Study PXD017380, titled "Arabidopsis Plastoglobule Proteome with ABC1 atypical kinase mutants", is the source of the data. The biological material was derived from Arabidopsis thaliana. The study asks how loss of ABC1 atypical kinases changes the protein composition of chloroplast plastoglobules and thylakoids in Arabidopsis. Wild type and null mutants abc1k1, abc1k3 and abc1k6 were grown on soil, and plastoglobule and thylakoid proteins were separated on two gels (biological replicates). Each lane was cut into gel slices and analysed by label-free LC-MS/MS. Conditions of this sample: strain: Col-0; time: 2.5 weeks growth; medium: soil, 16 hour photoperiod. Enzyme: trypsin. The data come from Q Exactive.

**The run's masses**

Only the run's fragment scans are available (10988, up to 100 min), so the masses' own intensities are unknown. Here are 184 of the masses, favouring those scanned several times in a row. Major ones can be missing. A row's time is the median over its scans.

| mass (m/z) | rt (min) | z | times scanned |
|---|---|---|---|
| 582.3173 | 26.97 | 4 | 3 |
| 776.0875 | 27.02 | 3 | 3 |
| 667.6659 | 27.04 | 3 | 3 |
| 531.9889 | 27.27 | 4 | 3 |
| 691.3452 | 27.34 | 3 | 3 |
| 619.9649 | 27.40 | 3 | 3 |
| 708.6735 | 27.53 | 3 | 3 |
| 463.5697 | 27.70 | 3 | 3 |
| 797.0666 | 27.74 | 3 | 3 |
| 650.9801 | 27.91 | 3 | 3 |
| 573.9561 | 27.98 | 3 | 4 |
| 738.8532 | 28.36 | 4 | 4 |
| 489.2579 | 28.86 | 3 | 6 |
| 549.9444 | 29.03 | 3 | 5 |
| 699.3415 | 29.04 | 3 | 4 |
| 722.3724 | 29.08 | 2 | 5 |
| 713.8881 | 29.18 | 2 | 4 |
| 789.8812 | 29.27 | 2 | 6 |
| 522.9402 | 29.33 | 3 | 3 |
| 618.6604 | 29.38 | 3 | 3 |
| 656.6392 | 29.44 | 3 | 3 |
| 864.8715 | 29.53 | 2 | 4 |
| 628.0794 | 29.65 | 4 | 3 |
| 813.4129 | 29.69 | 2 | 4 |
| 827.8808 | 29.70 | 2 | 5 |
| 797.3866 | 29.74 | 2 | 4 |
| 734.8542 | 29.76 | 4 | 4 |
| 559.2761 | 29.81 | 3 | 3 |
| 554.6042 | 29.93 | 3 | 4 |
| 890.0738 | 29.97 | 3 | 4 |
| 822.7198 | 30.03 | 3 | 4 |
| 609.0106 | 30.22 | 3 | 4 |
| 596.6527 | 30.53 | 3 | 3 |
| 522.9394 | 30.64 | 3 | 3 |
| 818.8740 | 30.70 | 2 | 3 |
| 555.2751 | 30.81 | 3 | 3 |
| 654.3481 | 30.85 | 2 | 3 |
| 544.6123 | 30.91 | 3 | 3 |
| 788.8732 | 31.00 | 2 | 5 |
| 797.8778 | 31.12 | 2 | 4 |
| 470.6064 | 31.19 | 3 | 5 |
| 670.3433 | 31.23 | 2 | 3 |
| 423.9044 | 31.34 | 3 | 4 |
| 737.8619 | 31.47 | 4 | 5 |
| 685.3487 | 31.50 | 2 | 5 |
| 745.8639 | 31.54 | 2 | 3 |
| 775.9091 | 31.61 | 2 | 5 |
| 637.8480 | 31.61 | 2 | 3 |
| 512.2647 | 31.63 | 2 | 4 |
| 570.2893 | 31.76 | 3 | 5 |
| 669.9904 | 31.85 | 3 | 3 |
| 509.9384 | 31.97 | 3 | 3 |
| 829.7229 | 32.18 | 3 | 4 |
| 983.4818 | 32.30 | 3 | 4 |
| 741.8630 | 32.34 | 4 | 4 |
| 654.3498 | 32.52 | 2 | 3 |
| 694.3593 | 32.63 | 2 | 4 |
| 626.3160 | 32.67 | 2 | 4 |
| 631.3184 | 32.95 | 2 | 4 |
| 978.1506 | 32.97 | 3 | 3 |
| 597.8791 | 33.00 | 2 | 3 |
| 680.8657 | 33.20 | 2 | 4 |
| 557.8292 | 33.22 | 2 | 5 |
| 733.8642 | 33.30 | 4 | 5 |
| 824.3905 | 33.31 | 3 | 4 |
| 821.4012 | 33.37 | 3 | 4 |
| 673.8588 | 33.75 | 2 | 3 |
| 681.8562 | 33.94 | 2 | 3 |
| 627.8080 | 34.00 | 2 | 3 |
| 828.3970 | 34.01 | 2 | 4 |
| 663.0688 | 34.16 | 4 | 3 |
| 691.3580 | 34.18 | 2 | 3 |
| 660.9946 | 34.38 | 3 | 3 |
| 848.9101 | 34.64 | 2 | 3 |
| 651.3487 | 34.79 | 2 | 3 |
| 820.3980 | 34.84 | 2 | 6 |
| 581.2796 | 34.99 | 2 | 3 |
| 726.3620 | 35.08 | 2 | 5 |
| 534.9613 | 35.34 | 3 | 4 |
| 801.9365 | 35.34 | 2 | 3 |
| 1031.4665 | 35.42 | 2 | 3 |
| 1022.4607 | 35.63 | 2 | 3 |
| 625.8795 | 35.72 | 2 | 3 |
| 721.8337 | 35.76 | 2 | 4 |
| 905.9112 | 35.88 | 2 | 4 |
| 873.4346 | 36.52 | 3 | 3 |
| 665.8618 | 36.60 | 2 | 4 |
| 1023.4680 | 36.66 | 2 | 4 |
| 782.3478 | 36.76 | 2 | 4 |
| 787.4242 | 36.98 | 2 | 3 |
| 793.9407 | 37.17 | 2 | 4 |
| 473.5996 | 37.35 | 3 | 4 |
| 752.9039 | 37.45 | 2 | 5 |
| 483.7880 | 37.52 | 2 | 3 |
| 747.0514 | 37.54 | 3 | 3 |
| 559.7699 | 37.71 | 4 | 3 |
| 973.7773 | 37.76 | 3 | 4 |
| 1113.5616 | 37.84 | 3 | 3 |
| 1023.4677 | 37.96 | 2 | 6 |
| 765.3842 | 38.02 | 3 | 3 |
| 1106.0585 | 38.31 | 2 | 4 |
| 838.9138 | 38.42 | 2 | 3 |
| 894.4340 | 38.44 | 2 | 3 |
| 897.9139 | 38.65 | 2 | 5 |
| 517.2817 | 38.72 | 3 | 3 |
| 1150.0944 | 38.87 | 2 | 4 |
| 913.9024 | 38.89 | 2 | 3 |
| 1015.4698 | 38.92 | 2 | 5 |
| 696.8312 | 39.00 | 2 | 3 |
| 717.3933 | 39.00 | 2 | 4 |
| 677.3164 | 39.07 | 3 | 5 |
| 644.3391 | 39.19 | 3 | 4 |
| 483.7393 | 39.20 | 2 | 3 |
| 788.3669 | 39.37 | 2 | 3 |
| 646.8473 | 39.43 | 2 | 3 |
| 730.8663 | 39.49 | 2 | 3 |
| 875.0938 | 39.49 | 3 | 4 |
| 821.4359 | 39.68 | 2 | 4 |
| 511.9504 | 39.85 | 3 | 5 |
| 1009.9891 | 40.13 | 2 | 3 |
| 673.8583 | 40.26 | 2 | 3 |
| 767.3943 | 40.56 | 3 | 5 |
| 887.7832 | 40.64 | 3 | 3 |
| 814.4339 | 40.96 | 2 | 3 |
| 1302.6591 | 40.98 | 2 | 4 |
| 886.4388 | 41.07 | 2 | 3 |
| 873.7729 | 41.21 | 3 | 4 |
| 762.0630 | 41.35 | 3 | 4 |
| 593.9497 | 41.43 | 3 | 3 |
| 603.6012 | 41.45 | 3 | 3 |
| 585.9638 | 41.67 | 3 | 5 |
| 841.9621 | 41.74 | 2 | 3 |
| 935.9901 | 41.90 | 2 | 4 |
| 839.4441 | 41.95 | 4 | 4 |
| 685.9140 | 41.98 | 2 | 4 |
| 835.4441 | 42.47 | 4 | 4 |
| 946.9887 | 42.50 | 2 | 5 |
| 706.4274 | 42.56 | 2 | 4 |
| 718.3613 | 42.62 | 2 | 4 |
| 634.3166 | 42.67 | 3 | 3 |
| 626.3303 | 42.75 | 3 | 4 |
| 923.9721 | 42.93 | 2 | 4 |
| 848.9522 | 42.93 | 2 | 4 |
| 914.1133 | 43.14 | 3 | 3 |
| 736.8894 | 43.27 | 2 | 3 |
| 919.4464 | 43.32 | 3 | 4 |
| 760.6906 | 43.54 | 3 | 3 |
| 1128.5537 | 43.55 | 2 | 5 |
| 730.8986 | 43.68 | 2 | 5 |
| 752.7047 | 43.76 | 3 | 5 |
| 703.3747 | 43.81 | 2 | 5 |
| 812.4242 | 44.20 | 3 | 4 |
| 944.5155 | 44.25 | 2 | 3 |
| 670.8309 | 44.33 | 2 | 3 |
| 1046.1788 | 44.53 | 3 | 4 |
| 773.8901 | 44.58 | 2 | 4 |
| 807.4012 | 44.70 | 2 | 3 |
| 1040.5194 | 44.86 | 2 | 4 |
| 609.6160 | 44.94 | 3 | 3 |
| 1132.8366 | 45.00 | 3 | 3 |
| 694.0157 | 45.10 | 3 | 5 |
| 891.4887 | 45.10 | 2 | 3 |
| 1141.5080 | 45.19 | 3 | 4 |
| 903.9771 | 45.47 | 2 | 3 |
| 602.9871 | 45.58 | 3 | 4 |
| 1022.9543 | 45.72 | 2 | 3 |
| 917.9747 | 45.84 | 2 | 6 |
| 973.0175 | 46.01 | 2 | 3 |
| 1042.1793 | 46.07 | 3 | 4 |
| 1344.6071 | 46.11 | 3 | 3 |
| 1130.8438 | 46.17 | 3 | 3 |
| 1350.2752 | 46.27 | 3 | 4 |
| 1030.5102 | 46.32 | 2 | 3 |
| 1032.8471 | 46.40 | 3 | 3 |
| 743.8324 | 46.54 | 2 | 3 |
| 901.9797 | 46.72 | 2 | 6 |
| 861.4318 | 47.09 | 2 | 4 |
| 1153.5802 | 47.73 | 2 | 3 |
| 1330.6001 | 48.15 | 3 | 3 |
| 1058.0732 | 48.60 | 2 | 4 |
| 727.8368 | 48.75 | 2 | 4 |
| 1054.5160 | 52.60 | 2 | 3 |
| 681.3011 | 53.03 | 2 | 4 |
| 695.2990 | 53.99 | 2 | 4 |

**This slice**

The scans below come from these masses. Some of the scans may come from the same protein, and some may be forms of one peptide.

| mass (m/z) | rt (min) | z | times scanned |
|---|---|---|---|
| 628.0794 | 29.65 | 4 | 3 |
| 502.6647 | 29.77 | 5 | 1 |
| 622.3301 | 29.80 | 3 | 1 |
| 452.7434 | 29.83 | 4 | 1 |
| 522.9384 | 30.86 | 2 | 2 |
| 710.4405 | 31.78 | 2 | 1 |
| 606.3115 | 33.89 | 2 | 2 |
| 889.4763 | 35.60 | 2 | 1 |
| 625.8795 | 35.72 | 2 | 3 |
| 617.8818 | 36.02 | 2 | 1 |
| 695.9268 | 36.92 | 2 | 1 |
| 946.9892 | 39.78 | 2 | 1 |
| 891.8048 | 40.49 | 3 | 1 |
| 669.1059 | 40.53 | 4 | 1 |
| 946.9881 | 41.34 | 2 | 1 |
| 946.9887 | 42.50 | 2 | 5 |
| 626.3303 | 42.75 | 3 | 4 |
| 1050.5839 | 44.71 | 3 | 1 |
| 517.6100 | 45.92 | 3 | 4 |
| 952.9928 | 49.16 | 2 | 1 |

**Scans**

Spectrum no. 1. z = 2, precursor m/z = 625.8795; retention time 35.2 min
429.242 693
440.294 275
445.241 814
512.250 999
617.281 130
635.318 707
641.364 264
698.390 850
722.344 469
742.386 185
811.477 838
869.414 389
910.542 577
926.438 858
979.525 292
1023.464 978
Fragment ions:
445.241	y(4)
641.364	y(6)
698.390	y(7)
811.477	y(8)
910.542	y(9)
440.294	b(4)
Top hit: NILVIGPVP[Oxidation]GQK
Match confidence: outside chance, 35%

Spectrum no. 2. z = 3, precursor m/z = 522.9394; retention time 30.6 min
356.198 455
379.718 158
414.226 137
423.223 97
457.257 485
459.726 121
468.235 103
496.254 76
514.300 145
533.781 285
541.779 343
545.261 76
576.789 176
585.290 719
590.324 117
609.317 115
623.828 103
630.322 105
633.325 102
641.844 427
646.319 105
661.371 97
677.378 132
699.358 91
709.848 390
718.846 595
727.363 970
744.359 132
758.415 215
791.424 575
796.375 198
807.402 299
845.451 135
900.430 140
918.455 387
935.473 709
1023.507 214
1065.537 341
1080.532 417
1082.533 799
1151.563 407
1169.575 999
Fragment ions: no ion series assigned
Top hit: unidentified

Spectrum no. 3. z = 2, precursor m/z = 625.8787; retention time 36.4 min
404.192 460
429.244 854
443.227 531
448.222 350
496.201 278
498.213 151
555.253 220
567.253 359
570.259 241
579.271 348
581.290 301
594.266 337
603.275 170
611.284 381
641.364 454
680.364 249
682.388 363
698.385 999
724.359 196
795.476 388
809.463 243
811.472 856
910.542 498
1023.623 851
Fragment ions:
429.244	y(4)
641.364	y(6)
698.385	y(7)
811.472	y(8)
910.542	y(9)
1023.623	y(10)
Top hit: NILVIGP[Oxidation]VPGQK
Match confidence: uncertain, 55%
Could also be: NILVIGPVP[Oxidation]GQK (outside chance, 20%)

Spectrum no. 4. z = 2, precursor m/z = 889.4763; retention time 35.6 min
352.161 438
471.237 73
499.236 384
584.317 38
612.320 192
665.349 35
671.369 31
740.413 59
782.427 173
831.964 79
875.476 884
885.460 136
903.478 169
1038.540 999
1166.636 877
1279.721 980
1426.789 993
Fragment ions:
875.476	y(8)
1038.540	y(9)
1166.636	y(10)
1279.721	y(11)
1426.789	y(12)
782.427	y(13)^2
831.964	y(14)^2
352.161	b(3)
499.236	b(4)
612.320	b(5)
740.413	b(6)
903.478	b(7)
885.460	b(7)-H2O
471.237	a(4)
584.317	a(5)
Top hit: DVHFLKYPIYVGGNR
Match confidence: secure, 99%

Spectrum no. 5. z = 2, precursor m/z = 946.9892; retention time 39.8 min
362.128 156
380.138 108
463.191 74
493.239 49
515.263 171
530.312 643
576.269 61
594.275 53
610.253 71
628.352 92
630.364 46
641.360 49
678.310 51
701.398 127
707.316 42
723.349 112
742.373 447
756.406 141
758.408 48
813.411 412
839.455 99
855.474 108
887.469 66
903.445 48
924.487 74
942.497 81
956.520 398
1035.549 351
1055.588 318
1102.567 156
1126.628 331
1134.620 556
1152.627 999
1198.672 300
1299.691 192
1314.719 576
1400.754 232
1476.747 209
Fragment ions: no ion series assigned
Top hit: no reliable match

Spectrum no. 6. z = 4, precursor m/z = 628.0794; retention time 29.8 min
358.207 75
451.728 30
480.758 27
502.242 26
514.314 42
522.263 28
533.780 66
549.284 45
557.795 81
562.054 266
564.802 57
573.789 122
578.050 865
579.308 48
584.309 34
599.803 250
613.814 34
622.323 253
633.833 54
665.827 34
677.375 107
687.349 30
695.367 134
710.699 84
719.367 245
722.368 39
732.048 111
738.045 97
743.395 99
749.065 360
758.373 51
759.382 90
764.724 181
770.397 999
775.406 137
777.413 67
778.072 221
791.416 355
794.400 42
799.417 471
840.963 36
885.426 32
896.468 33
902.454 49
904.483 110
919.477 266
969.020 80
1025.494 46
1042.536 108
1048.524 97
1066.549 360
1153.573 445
Fragment ions:
358.207	y(3)
514.314	y(4)
677.375	y(5)
791.416	y(6)
919.477	y(7)
1066.549	y(8)
533.780	y(8)^2
1153.573	y(9)
633.833	y(10)^2
719.367	y(12)^2
904.483	y(15)^2
738.045	y(18)^3
770.397	y(19)^3
578.050	y(19)^4
799.417	y(20)^3
622.323	b(11)^2
722.368	b(13)^2
902.454	y(7)-NH3
451.728	y(7)-NH3^2
613.814	b(11)-NH3^2
Top hit: ISPEM[Oxidation]KEKIGNLSFQNYRPNK
Match confidence: secure, 99%

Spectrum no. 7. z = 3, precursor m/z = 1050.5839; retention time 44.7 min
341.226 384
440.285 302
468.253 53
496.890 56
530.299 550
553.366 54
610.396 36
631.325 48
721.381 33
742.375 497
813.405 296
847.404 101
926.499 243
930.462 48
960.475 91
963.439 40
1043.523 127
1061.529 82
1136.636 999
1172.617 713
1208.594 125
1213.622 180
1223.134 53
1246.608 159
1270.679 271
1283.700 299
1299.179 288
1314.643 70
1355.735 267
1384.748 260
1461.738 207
Fragment ions:
530.299	y(5)
742.375	y(7)
813.405	y(8)
926.499	y(9)
1136.636	y(11)
1283.700	y(12)
1384.748	y(13)
1172.617	y(21)^2
1270.679	y(23)^2
1299.179	y(24)^2
1355.735	y(25)^2
440.285	b(4)
553.366	b(5)
610.396	b(6)
930.462	y(17)-NH3^2
1213.622	y(22)-NH3^2
631.325	int(PGQK[Carbamidomethyl]Y)
Top hit: NILVIGPVPGQK[Carbamidomethyl]YSEITFPILAPDPATNK
Match confidence: outside chance, 30%
Could also be: NILVIGPVPGQKYSE[Carbamidomethyl]ITFPILAPDPATNK (outside chance, 5%)

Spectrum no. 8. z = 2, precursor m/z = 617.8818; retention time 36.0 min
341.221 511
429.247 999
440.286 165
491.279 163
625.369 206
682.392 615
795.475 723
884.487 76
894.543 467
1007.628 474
Fragment ions:
429.247	y(4)
625.369	y(6)
682.392	y(7)
795.475	y(8)
894.543	y(9)
1007.628	y(10)
341.221	b(3)
440.286	b(4)
Top hit: NILVIGPVPGQK
Match confidence: secure, 99%

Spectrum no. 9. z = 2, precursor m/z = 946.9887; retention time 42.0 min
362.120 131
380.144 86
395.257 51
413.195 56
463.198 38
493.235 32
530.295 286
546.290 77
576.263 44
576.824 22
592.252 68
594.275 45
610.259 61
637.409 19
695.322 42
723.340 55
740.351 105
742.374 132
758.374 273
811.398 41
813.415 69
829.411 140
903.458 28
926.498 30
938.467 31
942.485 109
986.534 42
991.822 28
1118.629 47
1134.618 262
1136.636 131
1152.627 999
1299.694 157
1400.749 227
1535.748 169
Fragment ions:
530.295	y(5)
758.374	y(7)
829.411	y(8)
942.485	y(9)
1152.627	y(11)
576.824	y(11)^2
1299.694	y(12)
1400.749	y(13)
380.144	b(3)
493.235	b(4)
594.275	b(5)
740.351	y(7)-H2O
811.398	y(8)-H2O
1134.618	y(11)-H2O
813.415	y(15)-NH3^2
576.263	b(5)-H2O
723.340	b(6)-H2O
938.467	p-NH3^2
Top hit: YSEITFPILAP[Oxidation]DPATNK
Match confidence: uncertain, 40%
Could also be: YSEITFPILAPDP[Oxidation]ATNK (outside chance, 30%)

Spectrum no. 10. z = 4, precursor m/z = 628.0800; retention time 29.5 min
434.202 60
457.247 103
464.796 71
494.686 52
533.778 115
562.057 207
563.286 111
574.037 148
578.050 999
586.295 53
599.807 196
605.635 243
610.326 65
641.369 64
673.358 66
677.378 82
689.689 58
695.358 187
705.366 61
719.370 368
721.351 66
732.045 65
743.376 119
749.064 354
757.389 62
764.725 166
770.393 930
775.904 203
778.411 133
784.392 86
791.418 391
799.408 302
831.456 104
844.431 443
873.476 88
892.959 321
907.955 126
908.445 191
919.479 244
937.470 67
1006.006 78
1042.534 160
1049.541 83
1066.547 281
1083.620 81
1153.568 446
The same precursor as scan 6 and at about the same time. The peaks in common include that scan's y(7), y(8), y(8)^2, y(9), y(12)^2, y(19)^3, y(19)^4 and y(20)^3.
Fragment ions:
677.378	y(5)
791.418	y(6)
919.479	y(7)
1066.547	y(8)
533.778	y(8)^2
1153.568	y(9)
719.370	y(12)^2
775.904	y(13)^2
770.393	y(19)^3
578.050	y(19)^4
799.408	y(20)^3
599.807	y(20)^4
831.456	y(14)-NH3^2
907.955	b(16)-H2O^2
908.445	b(16)-NH3^2
Top hit: ISPEM[Oxidation]KEKIGNLSFQNYRPNK
Match confidence: probable, 90%

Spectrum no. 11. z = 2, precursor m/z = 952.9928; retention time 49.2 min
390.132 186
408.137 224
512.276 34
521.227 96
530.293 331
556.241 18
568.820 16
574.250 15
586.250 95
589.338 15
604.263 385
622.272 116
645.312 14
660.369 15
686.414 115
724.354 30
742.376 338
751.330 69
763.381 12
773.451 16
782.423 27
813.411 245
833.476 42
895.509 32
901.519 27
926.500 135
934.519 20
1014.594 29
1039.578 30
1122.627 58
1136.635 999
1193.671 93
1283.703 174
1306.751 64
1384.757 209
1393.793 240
Fragment ions:
530.293	y(5)
742.376	y(7)
813.411	y(8)
926.500	y(9)
1039.578	y(10)
1136.635	y(11)
568.820	y(11)^2
1283.703	y(12)
1384.757	y(13)
408.137	b(3)
521.227	b(4)
622.272	b(5)
512.276	y(5)-H2O
724.354	y(7)-H2O
390.132	b(3)-H2O
604.263	b(5)-H2O
751.330	b(6)-H2O
Top hit: [Formyl]-YSEITFPILAPDPATNK
Match confidence: favoured, 70%
Could also be: YS[Formyl]EITFPILAPDPATNK (outside chance, 20%)

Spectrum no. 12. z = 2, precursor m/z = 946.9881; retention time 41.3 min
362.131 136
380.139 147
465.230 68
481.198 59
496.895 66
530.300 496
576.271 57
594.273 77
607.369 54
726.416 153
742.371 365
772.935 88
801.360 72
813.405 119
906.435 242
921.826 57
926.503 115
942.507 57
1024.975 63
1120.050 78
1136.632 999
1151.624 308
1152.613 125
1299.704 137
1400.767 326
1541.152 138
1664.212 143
Fragment ions:
530.300	y(5)
742.371	y(7)
813.405	y(8)
926.503	y(9)
1152.613	y(11)
1299.704	y(12)
1400.767	y(13)
380.139	b(3)
594.273	b(5)
362.131	b(3)-H2O
576.271	b(5)-H2O
Top hit: YSEITFP[Oxidation]ILAPDPATNK
Match confidence: uncertain, 55%

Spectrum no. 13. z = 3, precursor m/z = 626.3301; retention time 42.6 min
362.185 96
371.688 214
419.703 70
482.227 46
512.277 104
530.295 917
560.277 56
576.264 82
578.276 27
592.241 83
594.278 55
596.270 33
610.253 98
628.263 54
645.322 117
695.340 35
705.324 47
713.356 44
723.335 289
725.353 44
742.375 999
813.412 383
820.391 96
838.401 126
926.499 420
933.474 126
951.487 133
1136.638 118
Fragment ions:
530.295	y(5)
645.322	y(6)
742.375	y(7)
371.688	y(7)^2
813.412	y(8)
926.499	y(9)
1136.638	y(11)
594.278	b(5)
838.401	b(7)
951.487	b(8)
725.353	y(7)-NH3
576.264	b(5)-H2O
723.335	b(6)-H2O
820.391	b(7)-H2O
933.474	b(8)-H2O
482.227	int(PDPAT)
596.270	int(PDPATN)
Top hit: YSEITFPILAPDPATNK
Match confidence: secure, 99%

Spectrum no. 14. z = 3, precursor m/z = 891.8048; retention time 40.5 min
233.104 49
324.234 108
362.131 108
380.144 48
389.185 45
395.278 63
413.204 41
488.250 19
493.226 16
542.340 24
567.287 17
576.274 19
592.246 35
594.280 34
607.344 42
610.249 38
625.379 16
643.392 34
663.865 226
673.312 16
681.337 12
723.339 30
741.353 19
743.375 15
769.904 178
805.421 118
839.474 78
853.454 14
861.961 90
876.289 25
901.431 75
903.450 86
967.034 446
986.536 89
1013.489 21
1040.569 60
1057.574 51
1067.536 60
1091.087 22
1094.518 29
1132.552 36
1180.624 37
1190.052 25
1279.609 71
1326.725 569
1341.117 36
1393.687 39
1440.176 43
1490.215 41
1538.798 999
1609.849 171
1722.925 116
Fragment ions:
643.392	y(5)
1057.574	y(8)
1326.725	y(11)
663.865	y(11)^2
1538.798	y(13)
769.904	y(13)^2
1609.849	y(14)
805.421	y(14)^2
1722.925	y(15)
861.961	y(15)^2
967.034	y(17)^2
1040.569	y(18)^2
1091.087	y(19)^2
380.144	b(3)
493.226	b(4)
594.280	b(5)
741.353	b(6)
853.454	y(15)-NH3^2
362.131	b(3)-H2O
576.274	b(5)-H2O
723.339	b(6)-H2O
607.344	int(PILAPD)
Top hit: YSEITFPILAPDPATNK[Carbamidomethyl]DVHFLK
Match confidence: outside chance, 35%

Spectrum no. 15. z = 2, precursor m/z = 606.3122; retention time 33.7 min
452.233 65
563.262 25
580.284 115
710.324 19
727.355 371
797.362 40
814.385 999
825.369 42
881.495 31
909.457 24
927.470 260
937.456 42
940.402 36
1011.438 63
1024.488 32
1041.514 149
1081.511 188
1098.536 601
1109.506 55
Fragment ions:
580.284	y(4)
727.355	y(5)
814.385	y(6)
927.470	y(7)
1041.514	y(8)
1098.536	y(9)
563.262	y(4)-NH3
710.324	y(5)-NH3
797.362	y(6)-NH3
909.457	y(7)-H2O
1024.488	y(8)-NH3
1081.511	y(9)-NH3
Top hit: IGNLSFQNYR
Match confidence: secure, 99%

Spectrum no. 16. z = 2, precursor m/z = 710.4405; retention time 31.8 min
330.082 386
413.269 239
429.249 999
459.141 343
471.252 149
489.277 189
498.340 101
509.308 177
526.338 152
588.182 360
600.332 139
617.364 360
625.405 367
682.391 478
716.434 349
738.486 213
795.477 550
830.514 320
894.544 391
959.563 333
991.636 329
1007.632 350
Fragment ions:
429.249	y(4)
682.391	y(7)
795.477	y(8)
894.544	y(9)
1007.632	y(10)
526.338	b(4)
625.405	b(5)
738.486	b(6)
991.636	b(9)
509.308	b(4)-NH3
498.340	a(4)
Top hit: K[Carbamidomethyl]NILVIGPVPGQK
Match confidence: outside chance, 35%

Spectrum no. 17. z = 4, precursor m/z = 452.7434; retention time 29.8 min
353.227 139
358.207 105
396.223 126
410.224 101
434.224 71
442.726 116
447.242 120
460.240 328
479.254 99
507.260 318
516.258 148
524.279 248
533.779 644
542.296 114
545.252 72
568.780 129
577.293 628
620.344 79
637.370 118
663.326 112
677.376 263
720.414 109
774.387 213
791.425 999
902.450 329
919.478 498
Compared with scan 6, this peptide measures about 701.34 Da lighter. The peaks in common include that scan's y(3), y(5), y(6), y(7) and y(8)^2.
Fragment ions:
358.207	y(3)
677.376	y(5)
791.425	y(6)
919.478	y(7)
460.240	y(7)^2
533.779	y(8)^2
577.293	y(9)^2
542.296	b(5)
902.450	y(7)-NH3
568.780	y(9)-NH3^2
524.279	b(5)-H2O
637.370	b(6)-H2O
Top hit: EKIGNLSFQNYRPNK
Match confidence: secure, 99%

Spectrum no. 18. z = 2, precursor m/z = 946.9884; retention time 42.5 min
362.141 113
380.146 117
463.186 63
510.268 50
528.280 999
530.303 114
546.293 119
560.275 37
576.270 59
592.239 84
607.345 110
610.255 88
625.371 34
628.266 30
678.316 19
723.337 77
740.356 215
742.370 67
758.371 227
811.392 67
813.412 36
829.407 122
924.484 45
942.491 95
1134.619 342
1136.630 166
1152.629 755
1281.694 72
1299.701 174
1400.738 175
Fragment ions:
546.293	y(5)
758.371	y(7)
829.407	y(8)
942.491	y(9)
1152.629	y(11)
1299.701	y(12)
1400.738	y(13)
380.146	b(3)
528.280	y(5)-H2O
740.356	y(7)-H2O
811.392	y(8)-H2O
924.484	y(9)-H2O
1134.619	y(11)-H2O
1281.694	y(12)-H2O
576.270	b(5)-H2O
723.337	b(6)-H2O
607.345	int(PILAPD)
Top hit: YSEITFPILAPDP[Oxidation]ATNK
Match confidence: uncertain, 50%
Could also be: YSEITFPILAP[Oxidation]DPATNK (outside chance, 20%)

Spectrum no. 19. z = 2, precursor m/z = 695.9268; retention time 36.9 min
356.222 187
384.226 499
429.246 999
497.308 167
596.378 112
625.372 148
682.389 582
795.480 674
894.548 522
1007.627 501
Compared with scan 8, this peptide measures about 156.09 Da heavier. Recurring here: that scan's y(4), y(6), y(7), y(8), y(9) and y(10). Moved by the same mass: scan 8's b(3) to 497.308 (b(4) here), b(4) to 596.378 (b(5) here).
Fragment ions:
429.246	y(4)
625.372	y(6)
682.389	y(7)
795.480	y(8)
894.548	y(9)
1007.627	y(10)
384.226	b(3)
497.308	b(4)
596.378	b(5)
Top hit: K[Formyl]NILVIGPVPGQK
Match confidence: favoured, 75%
Could also be: [Formyl]-KNILVIGPVPGQK (outside chance, 15%)

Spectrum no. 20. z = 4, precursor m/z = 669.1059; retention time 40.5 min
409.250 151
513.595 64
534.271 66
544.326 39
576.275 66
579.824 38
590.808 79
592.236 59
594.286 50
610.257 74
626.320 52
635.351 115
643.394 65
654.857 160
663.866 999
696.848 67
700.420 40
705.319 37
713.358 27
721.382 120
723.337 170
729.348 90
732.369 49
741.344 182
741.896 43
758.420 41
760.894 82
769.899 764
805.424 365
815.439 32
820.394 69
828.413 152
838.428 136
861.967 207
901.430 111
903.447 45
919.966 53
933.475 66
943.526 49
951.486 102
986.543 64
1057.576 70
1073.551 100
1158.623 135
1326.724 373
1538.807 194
Compared with scan 13, this peptide measures about 796.43 Da heavier. Recurring here: scan 13's b(5) and b(8). Moved by the same mass, divided by the ion's charge: that scan's y(5) to 1326.724 (y(11) here), y(7) to 1538.807 (y(13) here), y(7)^2 to 769.899 (y(13)^2 here).
Fragment ions:
544.326	y(4)
643.394	y(5)
758.420	y(6)
943.526	y(7)
1057.576	y(8)
1158.623	y(9)
579.824	y(9)^2
1326.724	y(11)
663.866	y(11)^2
721.382	y(12)^2
1538.807	y(13)
769.899	y(13)^2
513.595	y(13)^3
805.424	y(14)^2
861.967	y(15)^2
594.286	b(5)
741.344	b(6)
951.486	b(8)
654.857	y(11)-H2O^2
760.894	y(13)-H2O^2
576.275	b(5)-H2O
723.337	b(6)-H2O
820.394	b(7)-H2O
933.475	b(8)-H2O
713.358	a(6)
Top hit: YSEITFPILAPDPATNK[Carbamidomethyl]DVHFLK
Match confidence: favoured, 70%

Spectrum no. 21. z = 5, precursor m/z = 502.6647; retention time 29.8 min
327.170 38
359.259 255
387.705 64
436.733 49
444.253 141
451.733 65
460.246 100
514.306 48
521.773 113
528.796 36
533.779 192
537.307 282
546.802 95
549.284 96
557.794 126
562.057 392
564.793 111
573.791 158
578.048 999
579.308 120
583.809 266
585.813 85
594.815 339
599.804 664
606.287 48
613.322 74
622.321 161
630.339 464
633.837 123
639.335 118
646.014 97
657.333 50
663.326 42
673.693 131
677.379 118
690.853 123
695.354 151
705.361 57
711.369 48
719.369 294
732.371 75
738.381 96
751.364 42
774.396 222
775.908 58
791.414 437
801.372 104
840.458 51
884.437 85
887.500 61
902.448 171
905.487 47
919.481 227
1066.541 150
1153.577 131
Same neutral mass as scan 6, in a different charge state and at about the same time. Shared peaks include scan 6's y(5), y(6), y(7), y(8), y(8)^2, y(9), y(10)^2 and y(12)^2.
Fragment ions:
514.306	y(4)
677.379	y(5)
791.414	y(6)
919.481	y(7)
460.246	y(7)^2
1066.541	y(8)
533.779	y(8)^2
1153.577	y(9)
633.837	y(10)^2
690.853	y(11)^2
719.369	y(12)^2
775.908	y(13)^2
646.014	y(16)^3
622.321	b(11)^2
774.396	y(6)-NH3
387.705	y(6)-NH3^2
902.448	y(7)-NH3
451.733	y(7)-NH3^2
613.322	b(11)-H2O^2
Top hit: ISPEM[Oxidation]KEKIGNLSFQNYRPNK
Match confidence: secure, 99%

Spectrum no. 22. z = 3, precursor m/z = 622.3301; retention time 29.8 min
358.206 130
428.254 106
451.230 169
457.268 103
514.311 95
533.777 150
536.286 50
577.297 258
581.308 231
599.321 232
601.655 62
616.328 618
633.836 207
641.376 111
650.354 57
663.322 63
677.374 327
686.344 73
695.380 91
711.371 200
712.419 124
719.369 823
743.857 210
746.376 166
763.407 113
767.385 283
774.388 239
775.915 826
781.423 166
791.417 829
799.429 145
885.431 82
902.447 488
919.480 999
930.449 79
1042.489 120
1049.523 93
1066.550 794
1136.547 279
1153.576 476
Against scan 17, this peptide measures about 57.02 Da heavier. Shared peaks include that scan's y(3), y(5), y(6), y(7), y(8)^2 and y(9)^2. Moved by the same mass: scan 17's b(5) to 599.321.
Fragment ions:
358.206	y(3)
514.311	y(4)
677.374	y(5)
791.417	y(6)
919.480	y(7)
1066.550	y(8)
533.777	y(8)^2
1153.576	y(9)
577.297	y(9)^2
633.836	y(10)^2
719.369	y(12)^2
775.915	y(13)^2
428.254	b(3)
599.321	b(5)
799.429	b(7)
774.388	y(6)-NH3
902.447	y(7)-NH3
1049.523	y(8)-NH3
1136.547	y(9)-NH3
767.385	y(13)-NH3^2
581.308	b(5)-H2O
695.380	b(6)-NH3
781.423	b(7)-H2O
616.328	p-H2O^3
Top hit: EK[Carbamidomethyl]IGNLSFQNYRPNK
Match confidence: uncertain, 55%
Could also be: [Carbamidomethyl]-EKIGNLSFQNYRPNK (outside chance, 10%); E[Carbamidomethyl]KIGNLSFQNYRPNK (outside chance, 10%)

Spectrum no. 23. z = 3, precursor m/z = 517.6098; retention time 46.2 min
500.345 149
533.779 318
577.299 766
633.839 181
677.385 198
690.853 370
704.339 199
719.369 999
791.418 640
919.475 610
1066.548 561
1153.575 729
Compared with scan 17, the neutral mass is about 257.14 Da lighter. The peaks in common include that scan's y(5), y(6), y(7), y(8)^2 and y(9)^2.
Fragment ions:
677.385	y(5)
791.418	y(6)
919.475	y(7)
1066.548	y(8)
533.779	y(8)^2
1153.575	y(9)
577.299	y(9)^2
633.839	y(10)^2
690.853	y(11)^2
719.369	y(12)^2
Top hit: IGNLSFQNYRPNK
Match confidence: secure, 99%

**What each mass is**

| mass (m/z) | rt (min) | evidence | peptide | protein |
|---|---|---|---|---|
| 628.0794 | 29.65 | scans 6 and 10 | ISPEM[Oxidation]KEKIGNLSFQNYRPNK | petA |
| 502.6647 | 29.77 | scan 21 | ISPEM[Oxidation]KEKIGNLSFQNYRPNK | petA |
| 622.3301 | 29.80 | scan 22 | EK[Carbamidomethyl]IGNLSFQNYRPNK (uncertain) | petA, if the peptide is right |
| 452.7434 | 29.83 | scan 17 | EKIGNLSFQNYRPNK | petA |
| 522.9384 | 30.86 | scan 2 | unlabelled | - |
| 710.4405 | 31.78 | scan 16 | K[Carbamidomethyl]NILVIGPVPGQK (only a guess) | petA, if the peptide is right |
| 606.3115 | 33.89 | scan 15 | IGNLSFQNYR | petA |
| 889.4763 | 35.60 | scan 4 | DVHFLKYPIYVGGNR | petA |
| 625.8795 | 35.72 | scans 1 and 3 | NILVIGP[Oxidation]VPGQK (uncertain) | petA, if the peptide is right |
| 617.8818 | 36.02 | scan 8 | NILVIGPVPGQK | petA |
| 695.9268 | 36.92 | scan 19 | K[Formyl]NILVIGPVPGQK (site uncertain) | petA |
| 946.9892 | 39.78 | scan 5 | unlabelled | - |
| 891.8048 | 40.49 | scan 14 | YSEITFPILAPDPATNK[Carbamidomethyl]DVHFLK (only a guess) | petA, if the peptide is right |
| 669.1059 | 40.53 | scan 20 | YSEITFPILAPDPATNK[Carbamidomethyl]DVHFLK (uncertain) | petA, if the peptide is right |
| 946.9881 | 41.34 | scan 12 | YSEITFP[Oxidation]ILAPDPATNK (uncertain) | petA, if the peptide is right |
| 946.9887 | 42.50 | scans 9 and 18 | YSEITFPILAPDP[Oxidation]ATNK (only a guess) | petA, if the peptide is right |
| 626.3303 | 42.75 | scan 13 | YSEITFPILAPDPATNK | petA |
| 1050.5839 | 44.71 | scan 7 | NILVIGPVPGQK[Carbamidomethyl]YSEITFPILAPDPATNK (only a guess) | petA, if the peptide is right |
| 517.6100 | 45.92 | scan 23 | IGNLSFQNYRPNK | petA |
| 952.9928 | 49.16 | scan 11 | [Formyl]-YSEITFPILAPDPATNK (site uncertain) | petA |

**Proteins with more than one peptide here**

- Scans 4, 6, 8, 10, 11, 13, 15, 17, 19, 21 and 23: 8 peptides of Cytochrome f (petA, P56771). These scans cover residues 124-189 of its 320 residues. Scans 1, 3, 7, 9, 12, 14, 16, 18, 20 and 22 may belong here too.